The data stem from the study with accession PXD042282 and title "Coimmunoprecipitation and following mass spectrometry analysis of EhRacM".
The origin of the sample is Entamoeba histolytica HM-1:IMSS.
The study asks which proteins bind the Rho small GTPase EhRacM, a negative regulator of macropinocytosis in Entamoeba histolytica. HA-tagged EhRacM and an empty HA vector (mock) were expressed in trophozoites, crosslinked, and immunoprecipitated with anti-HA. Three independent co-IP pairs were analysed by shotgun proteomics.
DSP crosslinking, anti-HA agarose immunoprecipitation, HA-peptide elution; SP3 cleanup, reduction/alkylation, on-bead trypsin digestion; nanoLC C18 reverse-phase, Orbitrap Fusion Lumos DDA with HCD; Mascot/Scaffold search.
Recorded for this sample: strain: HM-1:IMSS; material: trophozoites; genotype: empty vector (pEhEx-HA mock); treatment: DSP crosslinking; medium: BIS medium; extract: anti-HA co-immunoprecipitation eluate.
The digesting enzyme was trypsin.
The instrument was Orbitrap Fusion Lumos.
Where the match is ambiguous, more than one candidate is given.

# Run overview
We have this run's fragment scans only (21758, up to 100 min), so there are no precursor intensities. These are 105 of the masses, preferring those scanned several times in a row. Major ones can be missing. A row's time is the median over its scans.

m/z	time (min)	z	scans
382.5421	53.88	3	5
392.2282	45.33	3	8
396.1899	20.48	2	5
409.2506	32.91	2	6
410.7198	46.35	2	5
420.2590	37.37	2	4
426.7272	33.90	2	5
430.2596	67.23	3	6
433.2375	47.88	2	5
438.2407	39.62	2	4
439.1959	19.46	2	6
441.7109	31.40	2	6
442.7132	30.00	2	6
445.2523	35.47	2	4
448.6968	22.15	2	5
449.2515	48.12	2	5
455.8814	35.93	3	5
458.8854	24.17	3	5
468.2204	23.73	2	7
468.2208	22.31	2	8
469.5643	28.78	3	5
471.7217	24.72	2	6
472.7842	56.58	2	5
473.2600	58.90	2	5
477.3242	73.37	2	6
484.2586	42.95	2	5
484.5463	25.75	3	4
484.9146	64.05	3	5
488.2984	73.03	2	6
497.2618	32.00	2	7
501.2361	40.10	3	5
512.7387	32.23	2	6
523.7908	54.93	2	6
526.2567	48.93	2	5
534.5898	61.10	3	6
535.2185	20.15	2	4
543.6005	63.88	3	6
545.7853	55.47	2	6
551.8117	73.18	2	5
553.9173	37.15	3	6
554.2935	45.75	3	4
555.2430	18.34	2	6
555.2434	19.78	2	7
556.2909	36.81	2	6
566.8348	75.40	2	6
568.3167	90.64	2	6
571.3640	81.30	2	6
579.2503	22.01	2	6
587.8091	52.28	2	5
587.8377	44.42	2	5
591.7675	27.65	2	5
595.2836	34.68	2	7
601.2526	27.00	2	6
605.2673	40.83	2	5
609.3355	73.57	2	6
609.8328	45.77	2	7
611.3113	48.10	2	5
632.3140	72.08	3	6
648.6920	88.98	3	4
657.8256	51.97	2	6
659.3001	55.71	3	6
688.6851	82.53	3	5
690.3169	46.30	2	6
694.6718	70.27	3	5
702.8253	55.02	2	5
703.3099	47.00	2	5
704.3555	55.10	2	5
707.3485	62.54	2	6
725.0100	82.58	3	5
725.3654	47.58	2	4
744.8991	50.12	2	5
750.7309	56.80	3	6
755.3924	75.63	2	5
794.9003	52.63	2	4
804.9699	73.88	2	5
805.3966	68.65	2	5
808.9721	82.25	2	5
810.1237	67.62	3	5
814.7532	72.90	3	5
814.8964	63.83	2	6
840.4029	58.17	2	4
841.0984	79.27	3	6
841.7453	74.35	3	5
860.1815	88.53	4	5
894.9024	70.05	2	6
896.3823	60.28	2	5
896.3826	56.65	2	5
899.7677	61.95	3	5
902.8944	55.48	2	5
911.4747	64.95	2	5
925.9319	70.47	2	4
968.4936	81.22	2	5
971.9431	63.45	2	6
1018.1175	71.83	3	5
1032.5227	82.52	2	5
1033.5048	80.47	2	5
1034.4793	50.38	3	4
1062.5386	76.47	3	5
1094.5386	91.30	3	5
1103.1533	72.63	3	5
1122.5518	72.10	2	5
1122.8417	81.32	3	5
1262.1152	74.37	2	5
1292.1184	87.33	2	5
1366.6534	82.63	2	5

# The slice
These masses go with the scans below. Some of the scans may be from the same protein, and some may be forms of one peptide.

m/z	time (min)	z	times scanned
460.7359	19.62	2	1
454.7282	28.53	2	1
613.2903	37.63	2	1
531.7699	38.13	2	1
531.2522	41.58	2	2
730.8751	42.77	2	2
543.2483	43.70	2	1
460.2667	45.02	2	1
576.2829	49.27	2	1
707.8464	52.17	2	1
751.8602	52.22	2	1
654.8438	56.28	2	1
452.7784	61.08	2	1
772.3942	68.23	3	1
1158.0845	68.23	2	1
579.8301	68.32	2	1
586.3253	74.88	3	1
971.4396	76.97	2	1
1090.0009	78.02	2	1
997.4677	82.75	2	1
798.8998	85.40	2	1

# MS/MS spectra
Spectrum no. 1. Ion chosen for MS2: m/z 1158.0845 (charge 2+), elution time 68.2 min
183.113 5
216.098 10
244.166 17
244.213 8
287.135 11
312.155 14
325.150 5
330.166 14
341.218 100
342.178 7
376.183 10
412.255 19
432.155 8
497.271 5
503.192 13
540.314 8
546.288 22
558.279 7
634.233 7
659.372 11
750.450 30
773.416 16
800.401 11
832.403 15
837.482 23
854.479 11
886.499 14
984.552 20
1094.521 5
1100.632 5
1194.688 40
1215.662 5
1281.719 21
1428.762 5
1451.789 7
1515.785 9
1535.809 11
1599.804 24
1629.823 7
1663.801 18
Marked peaks: 244.166 (y2 +PK) | 341.218 (y3 +P) | 412.255 (y4 +A) | 540.314 (y5 +Q) | 750.450 (y7 +PI) | 837.482 (y8 +S) | 984.552 (y9 +F) | 1194.688 (y11 +PI) | 1281.719 (y12 +S) | 1428.762 (y13 +M[Oxidation]) | 1515.785 (y14 +S) | 1629.823 (y15 +N) | 330.166 (b3 +LSE) | 558.279 (b5 +LD) | 1451.789 (y14-CH4SO) | 183.113 (b2-H2O) | 312.155 (b3-H2O)
Match: LSELDQNSM[Oxidation]SPIFSPIQAPPK (very strong, 99%)
From: V-type proton ATPase subunit a (EHI_074020, C4M2Z1)

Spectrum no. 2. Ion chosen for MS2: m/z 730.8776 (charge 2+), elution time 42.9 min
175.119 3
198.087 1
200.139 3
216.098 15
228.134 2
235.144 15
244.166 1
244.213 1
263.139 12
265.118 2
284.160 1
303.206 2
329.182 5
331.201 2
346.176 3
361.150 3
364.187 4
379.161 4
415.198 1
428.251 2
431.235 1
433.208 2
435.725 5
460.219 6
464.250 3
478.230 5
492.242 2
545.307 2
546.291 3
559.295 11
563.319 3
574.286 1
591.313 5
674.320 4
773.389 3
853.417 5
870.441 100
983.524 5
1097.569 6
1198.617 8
Marked peaks: 175.119 (y1 +R) | 431.235 (y3 +QQ) | 559.295 (y4 +Q) | 674.320 (y5 +D) | 773.389 (y6 +V) | 870.441 (y7 +P) | 435.725 (y7(2+)) | 983.524 (y8 +I) | 1097.569 (y9 +N) | 1198.617 (y10 +T) | 263.139 (b2 +VY) | 364.187 (b3 +T) | 478.230 (b4 +N) | 591.313 (b5 +I) | 853.417 (y7-NH3) | 346.176 (b3-H2O) | 460.219 (b4-H2O) | 574.286 (b5-NH3) | 235.144 (a2) | 563.319 (a5) | 198.087 (int(TN-H2O)) | 200.139 (int(NI-CO)) | 216.098 (int(TN)) | 228.134 (int(NI)) | 265.118 (int(YT)) | 329.182 (int(TNI)) | 361.150 (int(YTN-H2O)) | 379.161 (int(YTN)) | 492.242 (int(YTNI))
Match: VYTNIPVDQQQR (very strong, 99%)
From: V-type proton ATPase subunit a (EHI_074020, C4M2Z1)

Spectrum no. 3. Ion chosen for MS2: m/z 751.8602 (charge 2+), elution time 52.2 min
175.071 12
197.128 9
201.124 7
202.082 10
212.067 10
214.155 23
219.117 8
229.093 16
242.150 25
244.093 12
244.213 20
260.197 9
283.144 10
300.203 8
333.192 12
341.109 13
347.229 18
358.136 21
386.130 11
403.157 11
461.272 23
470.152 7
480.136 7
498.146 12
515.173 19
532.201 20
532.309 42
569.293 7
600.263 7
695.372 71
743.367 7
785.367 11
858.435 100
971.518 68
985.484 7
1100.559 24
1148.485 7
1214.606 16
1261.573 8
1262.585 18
Marked peaks: 260.197 (y2 +LK) | 347.229 (y3 +S) | 461.272 (y4 +N) | 532.309 (y5 +A) | 695.372 (y6 +Y) | 858.435 (y7 +Y) | 971.518 (y8 +L) | 1100.559 (y9 +E) | 1214.606 (y10 +N) | 175.071 (b2 +SS) | 403.157 (b4 +NN) | 532.201 (b5 +E) | 386.130 (b4-NH3) | 515.173 (b5-NH3) | 201.124 (int(SL)) | 202.082 (int(SN)) | 229.093 (int(NN)) | 244.093 (int(NE)) | 358.136 (int(NNE))
Match: SSNNELYYANSLK (very strong, 99%)
From: V-type proton ATPase subunit a (EHI_074020, C4M2Z1)

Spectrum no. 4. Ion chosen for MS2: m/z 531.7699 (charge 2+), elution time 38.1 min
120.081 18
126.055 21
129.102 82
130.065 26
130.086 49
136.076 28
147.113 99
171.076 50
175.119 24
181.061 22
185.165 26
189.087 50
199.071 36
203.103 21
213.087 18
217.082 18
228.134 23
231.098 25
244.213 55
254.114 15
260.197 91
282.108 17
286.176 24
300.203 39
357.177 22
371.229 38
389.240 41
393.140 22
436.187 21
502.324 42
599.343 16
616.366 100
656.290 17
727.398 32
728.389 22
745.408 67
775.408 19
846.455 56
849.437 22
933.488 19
Marked peaks: 147.113 (y1 +K) | 260.197 (y2 +L) | 389.240 (y3 +E) | 502.324 (y4 +L) | 616.366 (y5 +N) | 745.408 (y6 +E) | 846.455 (y7 +T) | 933.488 (y8 +S) | 217.082 (b2 +ES) | 129.102 (y1-H2O) | 130.086 (y1-NH3) | 371.229 (y3-H2O) | 599.343 (y5-NH3) | 727.398 (y6-H2O) | 728.389 (y6-NH3) | 199.071 (b2-H2O) | 656.290 (b6-H2O) | 189.087 (a2) | 203.103 (int(TE-CO)) | 213.087 (int(TE-H2O)) | 228.134 (int(NL)) | 231.098 (int(TE)) | 357.177 (int(ENL))
Match: ESTENLELK (very strong, 99%)
From: V-type proton ATPase subunit a (EHI_074020, C4M2Z1)

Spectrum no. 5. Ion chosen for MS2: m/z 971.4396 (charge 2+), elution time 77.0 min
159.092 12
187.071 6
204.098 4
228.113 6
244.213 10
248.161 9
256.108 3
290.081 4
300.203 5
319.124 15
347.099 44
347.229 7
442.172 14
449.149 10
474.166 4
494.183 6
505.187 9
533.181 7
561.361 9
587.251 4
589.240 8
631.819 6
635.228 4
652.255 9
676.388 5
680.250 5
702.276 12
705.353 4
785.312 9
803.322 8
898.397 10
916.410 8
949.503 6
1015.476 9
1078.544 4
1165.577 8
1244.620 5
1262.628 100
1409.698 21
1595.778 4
Marked peaks: 248.161 (y2 +TK) | 347.229 (y3 +V) | 561.361 (y5 +TI) | 676.388 (y6 +D) | 949.503 (y8 +C[Carbamidomethyl]L) | 1078.544 (y9 +E) | 1165.577 (y10 +S) | 1262.628 (y11 +P) | 631.819 (y11(2+)) | 1409.698 (y12 +F) | 705.353 (y12(2+)) | 1595.778 (y13 +W) | 187.071 (b2 +GE) | 347.099 (b3 +C[Carbamidomethyl]) | 533.181 (b4 +W) | 680.250 (b5 +F) | 1244.620 (y11-H2O) | 505.187 (a4) | 652.255 (a5) | 290.081 (int(EC[Carbamidomethyl])) | 474.166 (int(PSEC[Carbamidomethyl])) | 494.183 (int(C[Carbamidomethyl]WF)) | 587.251 (int(PSEC[Carbamidomethyl]L)) | 702.276 (int(PSEC[Carbamidomethyl]LD)) | 159.092 (W immonium)
Match: GEC[Carbamidomethyl]WFPSEC[Carbamidomethyl]LDTIVTK (very strong, 99%)
From: V-type proton ATPase subunit a (EHI_074020, C4M2Z1)

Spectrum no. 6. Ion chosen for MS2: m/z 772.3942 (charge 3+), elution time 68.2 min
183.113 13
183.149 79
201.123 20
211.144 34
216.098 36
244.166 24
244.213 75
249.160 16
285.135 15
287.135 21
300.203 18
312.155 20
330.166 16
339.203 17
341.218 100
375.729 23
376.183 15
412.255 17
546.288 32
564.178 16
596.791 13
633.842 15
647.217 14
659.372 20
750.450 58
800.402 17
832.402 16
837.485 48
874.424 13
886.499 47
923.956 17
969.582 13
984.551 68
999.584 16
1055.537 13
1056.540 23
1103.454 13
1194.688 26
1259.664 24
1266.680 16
The same neutral mass as scan 1, at another charge and at about the same time. Shared peaks include scan 1's b3, y2, y3, y4, y7, y8, y9 and y11.
Marked peaks: 244.166 (y2 +PK) | 341.218 (y3 +P) | 412.255 (y4 +A) | 750.450 (y7 +PIQ) | 375.729 (y7(2+)) | 837.485 (y8 +S) | 984.551 (y9 +F) | 1194.688 (y11 +PI) | 201.123 (b2 +LS) | 330.166 (b3 +E) | 183.113 (b2-H2O) | 312.155 (b3-H2O) | 183.149 (int(PI-CO)) | 211.144 (int(PI)) | 339.203 (int(PIQ))
Match: LSELDQNSM[Oxidation]SPIFSPIQAPPK (strong, 90%)
From: V-type proton ATPase subunit a (EHI_074020, C4M2Z1)

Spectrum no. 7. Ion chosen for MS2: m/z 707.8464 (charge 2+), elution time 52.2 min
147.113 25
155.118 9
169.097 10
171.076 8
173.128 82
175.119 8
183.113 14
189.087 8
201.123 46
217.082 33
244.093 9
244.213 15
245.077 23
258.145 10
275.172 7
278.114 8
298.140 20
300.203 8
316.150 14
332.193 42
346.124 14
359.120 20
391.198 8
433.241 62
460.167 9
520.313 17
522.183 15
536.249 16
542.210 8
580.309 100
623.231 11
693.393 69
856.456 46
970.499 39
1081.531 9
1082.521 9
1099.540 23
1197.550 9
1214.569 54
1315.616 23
Marked peaks: 147.113 (y1 +K) | 275.172 (y2 +Q) | 332.193 (y3 +G) | 433.241 (y4 +T) | 580.309 (y5 +F) | 693.393 (y6 +I) | 856.456 (y7 +Y) | 970.499 (y8 +N) | 1099.540 (y9 +E) | 1214.569 (y10 +D) | 1315.616 (y11 +T) | 201.123 (b2 +VT) | 316.150 (b3 +D) | 258.145 (y2-NH3) | 1081.531 (y9-H2O) | 1082.521 (y9-NH3) | 1197.550 (y10-NH3) | 183.113 (b2-H2O) | 298.140 (b3-H2O) | 542.210 (b5-NH3) | 173.128 (a2) | 189.087 (int(TD-CO)) | 217.082 (int(TD)) | 244.093 (int(EN)) | 245.077 (int(DE)) | 278.114 (int(NY)) | 346.124 (int(TDE)) | 359.120 (int(DEN)) | 391.198 (int(NYI)) | 460.167 (int(TDEN)) | 522.183 (int(DENY))
Match: VTDENYIFTGQK (very strong, 99%)
From: V-type proton ATPase subunit a (EHI_074020, C4M2Z1)

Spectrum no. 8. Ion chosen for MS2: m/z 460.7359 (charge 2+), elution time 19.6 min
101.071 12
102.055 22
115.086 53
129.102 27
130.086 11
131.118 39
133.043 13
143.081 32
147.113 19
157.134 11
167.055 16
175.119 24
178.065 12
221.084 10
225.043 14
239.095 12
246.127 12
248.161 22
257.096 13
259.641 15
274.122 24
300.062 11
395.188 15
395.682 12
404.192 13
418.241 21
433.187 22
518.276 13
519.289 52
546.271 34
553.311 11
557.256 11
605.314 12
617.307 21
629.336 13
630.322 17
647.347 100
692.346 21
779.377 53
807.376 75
Marked peaks: 175.119 (y1 +R) | 418.241 (y4 +SGV) | 519.289 (y5 +T) | 647.347 (y6 +Q) | 807.376 (y7 +C[Carbamidomethyl]) | 404.192 (y7(2+)) | 274.122 (b2 +IC[Carbamidomethyl]) | 629.336 (y6-H2O) | 630.322 (y6-NH3) | 395.188 (y7-H2O(2+)) | 395.682 (y7-NH3(2+)) | 246.127 (a2) | 101.071 (Q immonium) | 133.043 (C(cam) immonium)
Match: IC[Carbamidomethyl]QTSGVR (very strong, 99%)
From: V-type proton ATPase subunit a (EHI_074020, C4M2Z1)

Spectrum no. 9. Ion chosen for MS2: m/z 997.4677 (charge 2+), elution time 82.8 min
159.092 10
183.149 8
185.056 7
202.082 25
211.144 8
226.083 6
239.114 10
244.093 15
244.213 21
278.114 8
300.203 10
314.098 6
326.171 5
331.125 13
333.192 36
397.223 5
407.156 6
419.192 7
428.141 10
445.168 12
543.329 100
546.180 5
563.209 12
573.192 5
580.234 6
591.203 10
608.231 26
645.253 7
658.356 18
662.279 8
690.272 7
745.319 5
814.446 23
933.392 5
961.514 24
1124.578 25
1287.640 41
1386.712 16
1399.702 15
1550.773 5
Marked peaks: 333.192 (y2 +WK) | 543.329 (y4 +PI) | 658.356 (y5 +D) | 814.446 (y7 +GV) | 961.514 (y8 +F) | 1124.578 (y9 +Y) | 1287.640 (y10 +Y) | 1386.712 (y11 +V) | 202.082 (b2 +SN) | 331.125 (b3 +E) | 445.168 (b4 +N) | 608.231 (b5 +Y) | 185.056 (b2-NH3) | 314.098 (b3-NH3) | 428.141 (b4-NH3) | 591.203 (b5-NH3) | 690.272 (b6-NH3) | 580.234 (a5) | 183.149 (int(PI-CO)) | 211.144 (int(PI)) | 226.083 (int(NE-H2O)) | 244.093 (int(NE)) | 278.114 (int(NY)) | 326.171 (int(DPI)) | 397.223 (int(PIW)) | 407.156 (int(ENY)) | 419.192 (int(FGVD)) | 159.092 (W immonium)
Match: SNENYVYYFGVDPIWK (very strong, 99%)
From: V-type proton ATPase subunit a (EHI_074020, C4M2Z1)

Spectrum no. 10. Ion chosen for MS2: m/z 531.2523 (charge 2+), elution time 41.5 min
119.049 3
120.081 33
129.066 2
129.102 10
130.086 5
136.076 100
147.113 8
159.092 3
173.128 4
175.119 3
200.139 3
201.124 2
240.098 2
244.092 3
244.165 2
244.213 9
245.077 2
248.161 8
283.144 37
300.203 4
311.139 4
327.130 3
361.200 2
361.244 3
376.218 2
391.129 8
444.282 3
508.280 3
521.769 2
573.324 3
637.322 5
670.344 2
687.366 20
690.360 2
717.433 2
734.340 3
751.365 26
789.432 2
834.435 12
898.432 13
Marked peaks: 147.113 (y1 +K) | 248.161 (y2 +T) | 361.244 (y3 +I) | 508.280 (y4 +M[Oxidation]) | 637.322 (y5 +E) | 751.365 (y6 +N) | 898.432 (y7 +F) | 311.139 (b2 +YF) | 129.102 (y1-H2O) | 130.086 (y1-NH3) | 444.282 (y4-CH4SO) | 573.324 (y5-CH4SO) | 687.366 (y6-CH4SO) | 734.340 (y6-NH3) | 834.435 (y7-CH4SO) | 283.144 (a2) | 244.092 (int(NE)) | 391.129 (int(NEM[Oxidation])) | 120.081 (F immonium) | 136.076 (Y immonium)
Match: YFNEM[Oxidation]ITK (very strong, 99%)
From: V-type proton ATPase subunit a (EHI_074020, C4M2Z1)

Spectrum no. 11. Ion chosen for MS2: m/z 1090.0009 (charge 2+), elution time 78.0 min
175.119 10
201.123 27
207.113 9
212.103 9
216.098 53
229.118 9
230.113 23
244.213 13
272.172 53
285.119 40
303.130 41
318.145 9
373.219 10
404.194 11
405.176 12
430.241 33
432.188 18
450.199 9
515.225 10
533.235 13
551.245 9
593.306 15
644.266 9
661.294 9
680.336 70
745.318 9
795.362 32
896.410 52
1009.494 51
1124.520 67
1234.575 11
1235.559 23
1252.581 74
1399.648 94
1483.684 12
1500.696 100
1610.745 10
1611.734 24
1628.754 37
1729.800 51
Marked peaks: 175.119 (y1 +R) | 272.172 (y2 +P) | 373.219 (y3 +T) | 430.241 (y4 +G) | 593.306 (y5 +Y) | 680.336 (y6 +S) | 795.362 (y7 +D) | 896.410 (y8 +T) | 1009.494 (y9 +L) | 1124.520 (y10 +D) | 1252.581 (y11 +Q) | 1399.648 (y12 +F) | 1500.696 (y13 +T) | 1628.754 (y14 +Q) | 1729.800 (y15 +T) | 216.098 (b2 +TN) | 303.130 (b3 +S) | 450.199 (b4 +F) | 551.245 (b5 +T) | 1234.575 (y11-H2O) | 1235.559 (y11-NH3) | 1610.745 (y14-H2O) | 1611.734 (y14-NH3) | 285.119 (b3-H2O) | 432.188 (b4-H2O) | 533.235 (b5-H2O) | 661.294 (b6-H2O) | 201.123 (int(DL-CO)) | 212.103 (int(TQ-H2O)) | 229.118 (int(DL)) | 230.113 (int(TQ))
Match: TNSFTQTFQDLTDSYGTPR (very strong, 99%)
From: V-type proton ATPase subunit a (EHI_074020, C4M2Z1)

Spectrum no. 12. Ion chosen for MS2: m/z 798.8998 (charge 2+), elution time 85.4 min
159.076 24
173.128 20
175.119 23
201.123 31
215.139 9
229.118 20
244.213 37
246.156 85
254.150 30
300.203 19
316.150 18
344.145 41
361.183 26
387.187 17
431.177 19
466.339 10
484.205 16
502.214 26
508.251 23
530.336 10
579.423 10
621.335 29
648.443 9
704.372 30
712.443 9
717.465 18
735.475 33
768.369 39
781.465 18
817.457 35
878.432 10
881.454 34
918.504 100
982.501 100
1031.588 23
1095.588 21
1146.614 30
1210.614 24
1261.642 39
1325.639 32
Marked peaks: 175.119 (y1 +R) | 246.156 (y2 +A) | 361.183 (y3 +D) | 508.251 (y4 +F) | 621.335 (y5 +L) | 768.369 (y6 +M[Oxidation]) | 881.454 (y7 +L) | 982.501 (y8 +T) | 1095.588 (y9 +I) | 1210.614 (y10 +D) | 1325.639 (y11 +D) | 159.076 (b2 +AS) | 387.187 (b4 +LD) | 502.214 (b5 +D) | 704.372 (y6-CH4SO) | 817.457 (y7-CH4SO) | 918.504 (y8-CH4SO) | 1031.588 (y9-CH4SO) | 1146.614 (y10-CH4SO) | 1261.642 (y11-CH4SO) | 254.150 (b3-H2O) | 484.205 (b5-H2O) | 173.128 (int(SL-CO)) | 201.123 (int(SL)) | 215.139 (int(IT)) | 229.118 (int(LD)) | 316.150 (int(SLD)) | 344.145 (int(LDD)) | 431.177 (int(SLDD))
Match: ASLDDITLM[Oxidation]LFDAR (very strong, 99%)
From: V-type proton ATPase subunit a (EHI_074020, C4M2Z1)

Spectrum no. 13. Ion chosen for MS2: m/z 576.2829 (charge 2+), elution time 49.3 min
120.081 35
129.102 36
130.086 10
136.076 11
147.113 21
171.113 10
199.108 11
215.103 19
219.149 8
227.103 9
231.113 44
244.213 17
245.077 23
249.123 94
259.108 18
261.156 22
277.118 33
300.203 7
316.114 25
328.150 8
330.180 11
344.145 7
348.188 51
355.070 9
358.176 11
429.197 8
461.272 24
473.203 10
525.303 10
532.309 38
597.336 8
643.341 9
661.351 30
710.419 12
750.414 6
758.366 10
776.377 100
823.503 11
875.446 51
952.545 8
Marked peaks: 147.113 (y1 +K) | 261.156 (y2 +N) | 348.188 (y3 +S) | 461.272 (y4 +L) | 532.309 (y5 +A) | 661.351 (y6 +E) | 776.377 (y7 +D) | 875.446 (y8 +V) | 277.118 (b2 +EF) | 129.102 (y1-H2O) | 130.086 (y1-NH3) | 330.180 (y3-H2O) | 643.341 (y6-H2O) | 758.366 (y7-H2O) | 259.108 (b2-H2O) | 358.176 (b3-H2O) | 473.203 (b4-H2O) | 249.123 (a2) | 215.103 (int(VD)) | 245.077 (int(DE)) | 316.114 (int(DEA)) | 344.145 (int(VDE)) | 429.197 (int(DEAL)) | 120.081 (F immonium)
Match: EFVDEALSNK (very strong, 99%)
From: V-type proton ATPase subunit a (EHI_074020, C4M2Z1)
Probably mixed in: TPEILAEHLK, charge 2, m/z 575.83; its peaks: 199.108 (b2) | 328.150 (b3) | 597.336 (y5) | 710.419 (y6) | 823.503 (y7) | 952.545 (y8)

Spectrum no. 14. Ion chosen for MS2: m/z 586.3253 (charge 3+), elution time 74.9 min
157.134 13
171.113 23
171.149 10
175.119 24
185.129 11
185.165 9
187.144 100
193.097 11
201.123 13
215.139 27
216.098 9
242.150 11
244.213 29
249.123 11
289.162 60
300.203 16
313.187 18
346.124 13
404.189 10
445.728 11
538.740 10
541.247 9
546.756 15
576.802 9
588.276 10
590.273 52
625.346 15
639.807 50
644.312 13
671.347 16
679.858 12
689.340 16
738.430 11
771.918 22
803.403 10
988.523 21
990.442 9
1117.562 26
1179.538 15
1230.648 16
Marked peaks: 175.119 (y1 +R) | 988.523 (y8) | 1117.562 (y9 +E) | 1230.648 (y10 +I) | 679.858 (y11(2+) +Q) | 771.918 (y13(2+) +AL) | 215.139 (b2 +TI) | 671.347 (y11-NH3(2+)) | 187.144 (a2) | 313.187 (int(ALQ))
Match: TIALQIEGWKDVIDR (strong, 90%)
From: V-type proton ATPase subunit a (EHI_074020, C4M2Z1)

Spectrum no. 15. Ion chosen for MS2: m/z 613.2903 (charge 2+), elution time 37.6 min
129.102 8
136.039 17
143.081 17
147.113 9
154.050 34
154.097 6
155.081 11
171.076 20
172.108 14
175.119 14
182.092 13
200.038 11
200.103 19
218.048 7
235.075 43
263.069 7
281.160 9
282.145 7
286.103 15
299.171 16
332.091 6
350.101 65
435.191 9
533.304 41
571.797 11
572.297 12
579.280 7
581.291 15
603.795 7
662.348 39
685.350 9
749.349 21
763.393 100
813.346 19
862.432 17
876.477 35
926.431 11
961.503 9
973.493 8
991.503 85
Marked peaks: 175.119 (y1 +R) | 533.304 (y5) | 662.348 (y6 +E) | 763.393 (y7 +T) | 876.477 (y8 +L) | 991.503 (y9 +D) | 235.075 (b2 +SM[Oxidation]) | 350.101 (b3 +D) | 973.493 (y9-H2O) | 171.076 (b2-CH4SO) | 286.103 (b3-CH4SO) | 332.091 (b3-H2O) | 581.291 (parent-CH4SO(2+)) | 263.069 (int(M[Oxidation]D))
Match: SM[Oxidation]DLTEGSTLR (very strong, 99%)
From: V-type proton ATPase subunit a (EHI_074020, C4M2Z1)
Probably mixed in: QAVLSM[Oxidation]ADM[Oxidation]VK, charge 2, m/z 612.80; its peaks: 147.113 (y1) | 200.103 (b2) | 299.171 (b3) | 579.280 (y5) | 813.346 (y7) | 926.431 (y8)

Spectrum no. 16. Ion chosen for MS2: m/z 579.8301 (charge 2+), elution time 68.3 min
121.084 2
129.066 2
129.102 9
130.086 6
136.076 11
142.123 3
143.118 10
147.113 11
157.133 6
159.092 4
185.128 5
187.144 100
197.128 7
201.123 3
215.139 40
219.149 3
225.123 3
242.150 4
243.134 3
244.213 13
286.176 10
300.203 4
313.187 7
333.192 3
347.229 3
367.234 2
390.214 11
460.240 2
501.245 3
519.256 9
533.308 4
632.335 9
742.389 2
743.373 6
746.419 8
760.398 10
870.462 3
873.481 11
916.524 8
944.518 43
Compared with scan 14, the neutral mass is about 598.31 Da lighter. The peaks in common include scan 14's b2. Moved by the same mass: that scan's y8 to 390.214 (y3 here), y9 to 519.256 (y4 here), y10 to 632.335 (y5 here).
Marked peaks: 147.113 (y1 +K) | 333.192 (y2 +W) | 390.214 (y3 +G) | 519.256 (y4 +E) | 632.335 (y5 +I) | 760.398 (y6 +Q) | 873.481 (y7 +L) | 944.518 (y8 +A) | 215.139 (b2 +TI) | 286.176 (b3 +A) | 129.102 (y1-H2O) | 130.086 (y1-NH3) | 501.245 (y4-H2O) | 742.389 (y6-H2O) | 743.373 (y6-NH3) | 197.128 (b2-H2O) | 187.144 (a2) | 157.133 (int(IA-CO)) | 185.128 (int(IA)) | 225.123 (int(IE-H2O)) | 242.150 (int(LQ)) | 243.134 (int(IE)) | 313.187 (int(ALQ)) | 159.092 (W immonium)
Match: TIALQIEGWK (very strong, 99%)
From: V-type proton ATPase subunit a (EHI_074020, C4M2Z1)

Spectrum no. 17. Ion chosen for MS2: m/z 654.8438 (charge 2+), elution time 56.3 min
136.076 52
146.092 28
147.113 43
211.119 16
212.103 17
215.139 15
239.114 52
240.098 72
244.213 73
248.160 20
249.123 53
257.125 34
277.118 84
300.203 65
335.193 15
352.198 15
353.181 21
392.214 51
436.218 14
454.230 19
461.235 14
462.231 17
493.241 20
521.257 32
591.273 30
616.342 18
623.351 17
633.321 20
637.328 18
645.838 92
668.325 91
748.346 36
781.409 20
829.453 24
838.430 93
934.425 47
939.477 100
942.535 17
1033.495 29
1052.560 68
Marked peaks: 147.113 (y1 +K) | 248.160 (y2 +T) | 335.193 (y3 +S) | 392.214 (y4 +G) | 521.257 (y5 +E) | 668.325 (y6 +F) | 781.409 (y7 +I) | 838.430 (y8 +G) | 939.477 (y9 +T) | 1052.560 (y10 +L) | 257.125 (b2 +QQ) | 461.235 (y9-H2O(2+)) | 239.114 (b2-H2O) | 240.098 (b2-NH3) | 352.198 (b3-H2O) | 353.181 (b3-NH3) | 454.230 (b4-NH3) | 623.351 (b6-H2O) | 645.838 (parent-H2O(2+)) | 215.139 (int(LT))
Match: QQLTGIFEGSTK (very strong, 99%)
From: V-type proton ATPase subunit a (EHI_074020, C4M2Z1)
Probably mixed in: FEVWDTAGQEK, charge 2, m/z 655.31; its peaks: 277.118 (b2) | 633.321 (y6) | 748.346 (y7) | 934.425 (y8) | 1033.495 (y9)

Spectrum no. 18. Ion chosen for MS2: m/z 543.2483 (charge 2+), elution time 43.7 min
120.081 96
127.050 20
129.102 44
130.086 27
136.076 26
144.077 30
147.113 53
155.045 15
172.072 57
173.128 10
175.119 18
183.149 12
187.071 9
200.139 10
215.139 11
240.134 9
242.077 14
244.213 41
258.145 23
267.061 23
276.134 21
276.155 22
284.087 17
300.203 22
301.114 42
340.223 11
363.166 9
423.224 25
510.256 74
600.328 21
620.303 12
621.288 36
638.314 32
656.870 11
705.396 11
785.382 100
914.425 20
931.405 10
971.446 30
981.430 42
Marked peaks: 147.113 (y1 +K) | 276.155 (y2 +E) | 423.224 (y3 +F) | 510.256 (y4 +S) | 638.314 (y5 +Q) | 785.382 (y6 +F) | 914.425 (y7 +E) | 971.446 (y8 +G) | 172.072 (b2 +NG) | 301.114 (b3 +E) | 129.102 (y1-H2O) | 130.086 (y1-NH3) | 258.145 (y2-H2O) | 620.303 (y5-H2O) | 621.288 (y5-NH3) | 155.045 (b2-NH3) | 284.087 (b3-NH3) | 144.077 (a2) | 187.071 (int(GE)) | 276.134 (int(FQ)) | 363.166 (int(FQS)) | 120.081 (F immonium)
Match: NGEFQSFEK (very strong, 99%)
From: V-type proton ATPase subunit a (EHI_074020, C4M2Z1)

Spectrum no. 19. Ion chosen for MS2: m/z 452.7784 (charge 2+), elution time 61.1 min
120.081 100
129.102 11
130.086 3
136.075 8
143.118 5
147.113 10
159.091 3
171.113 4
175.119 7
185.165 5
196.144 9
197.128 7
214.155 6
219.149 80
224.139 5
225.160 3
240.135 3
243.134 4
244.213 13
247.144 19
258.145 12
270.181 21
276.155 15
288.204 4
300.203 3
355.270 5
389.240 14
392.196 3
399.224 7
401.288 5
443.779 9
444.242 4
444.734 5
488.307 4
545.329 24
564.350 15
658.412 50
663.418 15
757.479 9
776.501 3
Marked peaks: 147.113 (y1 +K) | 276.155 (y2 +E) | 389.240 (y3 +I) | 488.307 (y4 +V) | 545.329 (y5 +G) | 658.412 (y6 +I) | 757.479 (y7 +V) | 247.144 (b2 +FV) | 129.102 (y1-H2O) | 130.086 (y1-NH3) | 258.145 (y2-H2O) | 219.149 (a2) | 143.118 (int(IG-CO)) | 171.113 (int(IG)) | 243.134 (int(IE)) | 270.181 (int(VIG)) | 399.224 (int(GVIE)) | 120.081 (F immonium)
Match: FVIGVIEK (very strong, 99%)
From: V-type proton ATPase subunit a (EHI_074020, C4M2Z1)

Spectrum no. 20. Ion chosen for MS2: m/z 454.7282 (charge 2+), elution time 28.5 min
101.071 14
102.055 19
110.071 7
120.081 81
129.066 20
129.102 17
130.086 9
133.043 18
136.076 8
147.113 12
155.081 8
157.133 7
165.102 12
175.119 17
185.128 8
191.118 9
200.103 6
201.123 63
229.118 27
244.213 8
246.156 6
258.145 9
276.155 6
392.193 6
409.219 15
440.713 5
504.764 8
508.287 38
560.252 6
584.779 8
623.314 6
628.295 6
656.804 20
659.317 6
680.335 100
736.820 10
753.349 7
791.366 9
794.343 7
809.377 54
Marked peaks: 175.119 (y1 +R) | 246.156 (y2 +A) | 409.219 (y3 +Y) | 508.287 (y4 +V) | 623.314 (y5 +D) | 680.335 (y6 +G) | 809.377 (y7 +E) | 229.118 (b2 +VE) | 392.193 (y3-NH3) | 791.366 (y7-H2O) | 201.123 (a2) | 258.145 (a3) | 102.055 (E immonium) | 136.076 (Y immonium)
Match: VEGDVYAR (very strong, 99%)
From: V-type proton ATPase subunit a (EHI_074020, C4M2Z1)

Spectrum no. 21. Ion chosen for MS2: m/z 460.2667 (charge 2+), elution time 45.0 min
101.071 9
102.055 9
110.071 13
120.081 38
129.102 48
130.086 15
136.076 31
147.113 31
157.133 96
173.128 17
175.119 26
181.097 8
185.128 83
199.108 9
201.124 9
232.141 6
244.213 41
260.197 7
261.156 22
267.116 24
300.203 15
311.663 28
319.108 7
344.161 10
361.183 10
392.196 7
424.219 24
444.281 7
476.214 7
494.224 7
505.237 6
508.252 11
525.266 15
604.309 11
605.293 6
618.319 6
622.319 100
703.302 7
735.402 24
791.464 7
Marked peaks: 147.113 (y1 +K) | 261.156 (y2 +N) | 424.219 (y3 +Y) | 525.266 (y4 +T) | 622.319 (y5 +P) | 311.663 (y5(2+)) | 735.402 (y6 +I) | 185.128 (b2 +AI) | 129.102 (y1-H2O) | 130.086 (y1-NH3) | 604.309 (y5-H2O) | 605.293 (y5-NH3) | 157.133 (a2) | 181.097 (int(PT-H2O)) | 199.108 (int(PT)) | 476.214 (int(PTYN)) | 136.076 (Y immonium)
Match: AIIPTYNK (very strong, 99%)
From: V-type proton ATPase subunit a (EHI_074020, C4M2Z1)

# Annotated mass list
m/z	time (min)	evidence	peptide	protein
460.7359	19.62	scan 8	IC[Carbamidomethyl]QTSGVR	V-type proton ATPase subunit a (C4M2Z1)
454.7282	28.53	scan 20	VEGDVYAR	V-type proton ATPase subunit a (C4M2Z1)
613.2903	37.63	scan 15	SM[Oxidation]DLTEGSTLR	V-type proton ATPase subunit a (C4M2Z1)
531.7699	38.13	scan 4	ESTENLELK	V-type proton ATPase subunit a (C4M2Z1)
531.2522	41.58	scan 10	YFNEM[Oxidation]ITK	V-type proton ATPase subunit a (C4M2Z1)
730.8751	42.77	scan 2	VYTNIPVDQQQR	V-type proton ATPase subunit a (C4M2Z1)
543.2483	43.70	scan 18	NGEFQSFEK	V-type proton ATPase subunit a (C4M2Z1)
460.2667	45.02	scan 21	AIIPTYNK	V-type proton ATPase subunit a (C4M2Z1)
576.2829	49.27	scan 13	EFVDEALSNK	V-type proton ATPase subunit a (C4M2Z1)
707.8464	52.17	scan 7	VTDENYIFTGQK	V-type proton ATPase subunit a (C4M2Z1)
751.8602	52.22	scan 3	SSNNELYYANSLK	V-type proton ATPase subunit a (C4M2Z1)
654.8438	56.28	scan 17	QQLTGIFEGSTK	V-type proton ATPase subunit a (C4M2Z1)
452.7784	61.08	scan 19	FVIGVIEK	V-type proton ATPase subunit a (C4M2Z1)
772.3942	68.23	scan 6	LSELDQNSM[Oxidation]SPIFSPIQAPPK	V-type proton ATPase subunit a (C4M2Z1)
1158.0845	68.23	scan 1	LSELDQNSM[Oxidation]SPIFSPIQAPPK	V-type proton ATPase subunit a (C4M2Z1)
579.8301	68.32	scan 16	TIALQIEGWK	V-type proton ATPase subunit a (C4M2Z1)
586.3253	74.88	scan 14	TIALQIEGWKDVIDR	V-type proton ATPase subunit a (C4M2Z1)
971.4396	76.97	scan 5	GEC[Carbamidomethyl]WFPSEC[Carbamidomethyl]LDTIVTK	V-type proton ATPase subunit a (C4M2Z1)
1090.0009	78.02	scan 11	TNSFTQTFQDLTDSYGTPR	V-type proton ATPase subunit a (C4M2Z1)
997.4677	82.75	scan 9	SNENYVYYFGVDPIWK	V-type proton ATPase subunit a (C4M2Z1)
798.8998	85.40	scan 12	ASLDDITLM[Oxidation]LFDAR	V-type proton ATPase subunit a (C4M2Z1)

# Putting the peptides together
- Scans 1, 2, 3, 4, 5, 6, 7, 8, 9, 10, 11, 12, 13, 14, 15, 16, 17, 18, 19, 20 and 21: 20 peptides of V-type proton ATPase subunit a (EHI_074020, C4M2Z1). These scans cover residues 67-74, 89-106, 158-165, 187-197, 215-234, 236-257, 265-279, 300-363, 411-424, 459-495 and 578-589 of its 803 residues.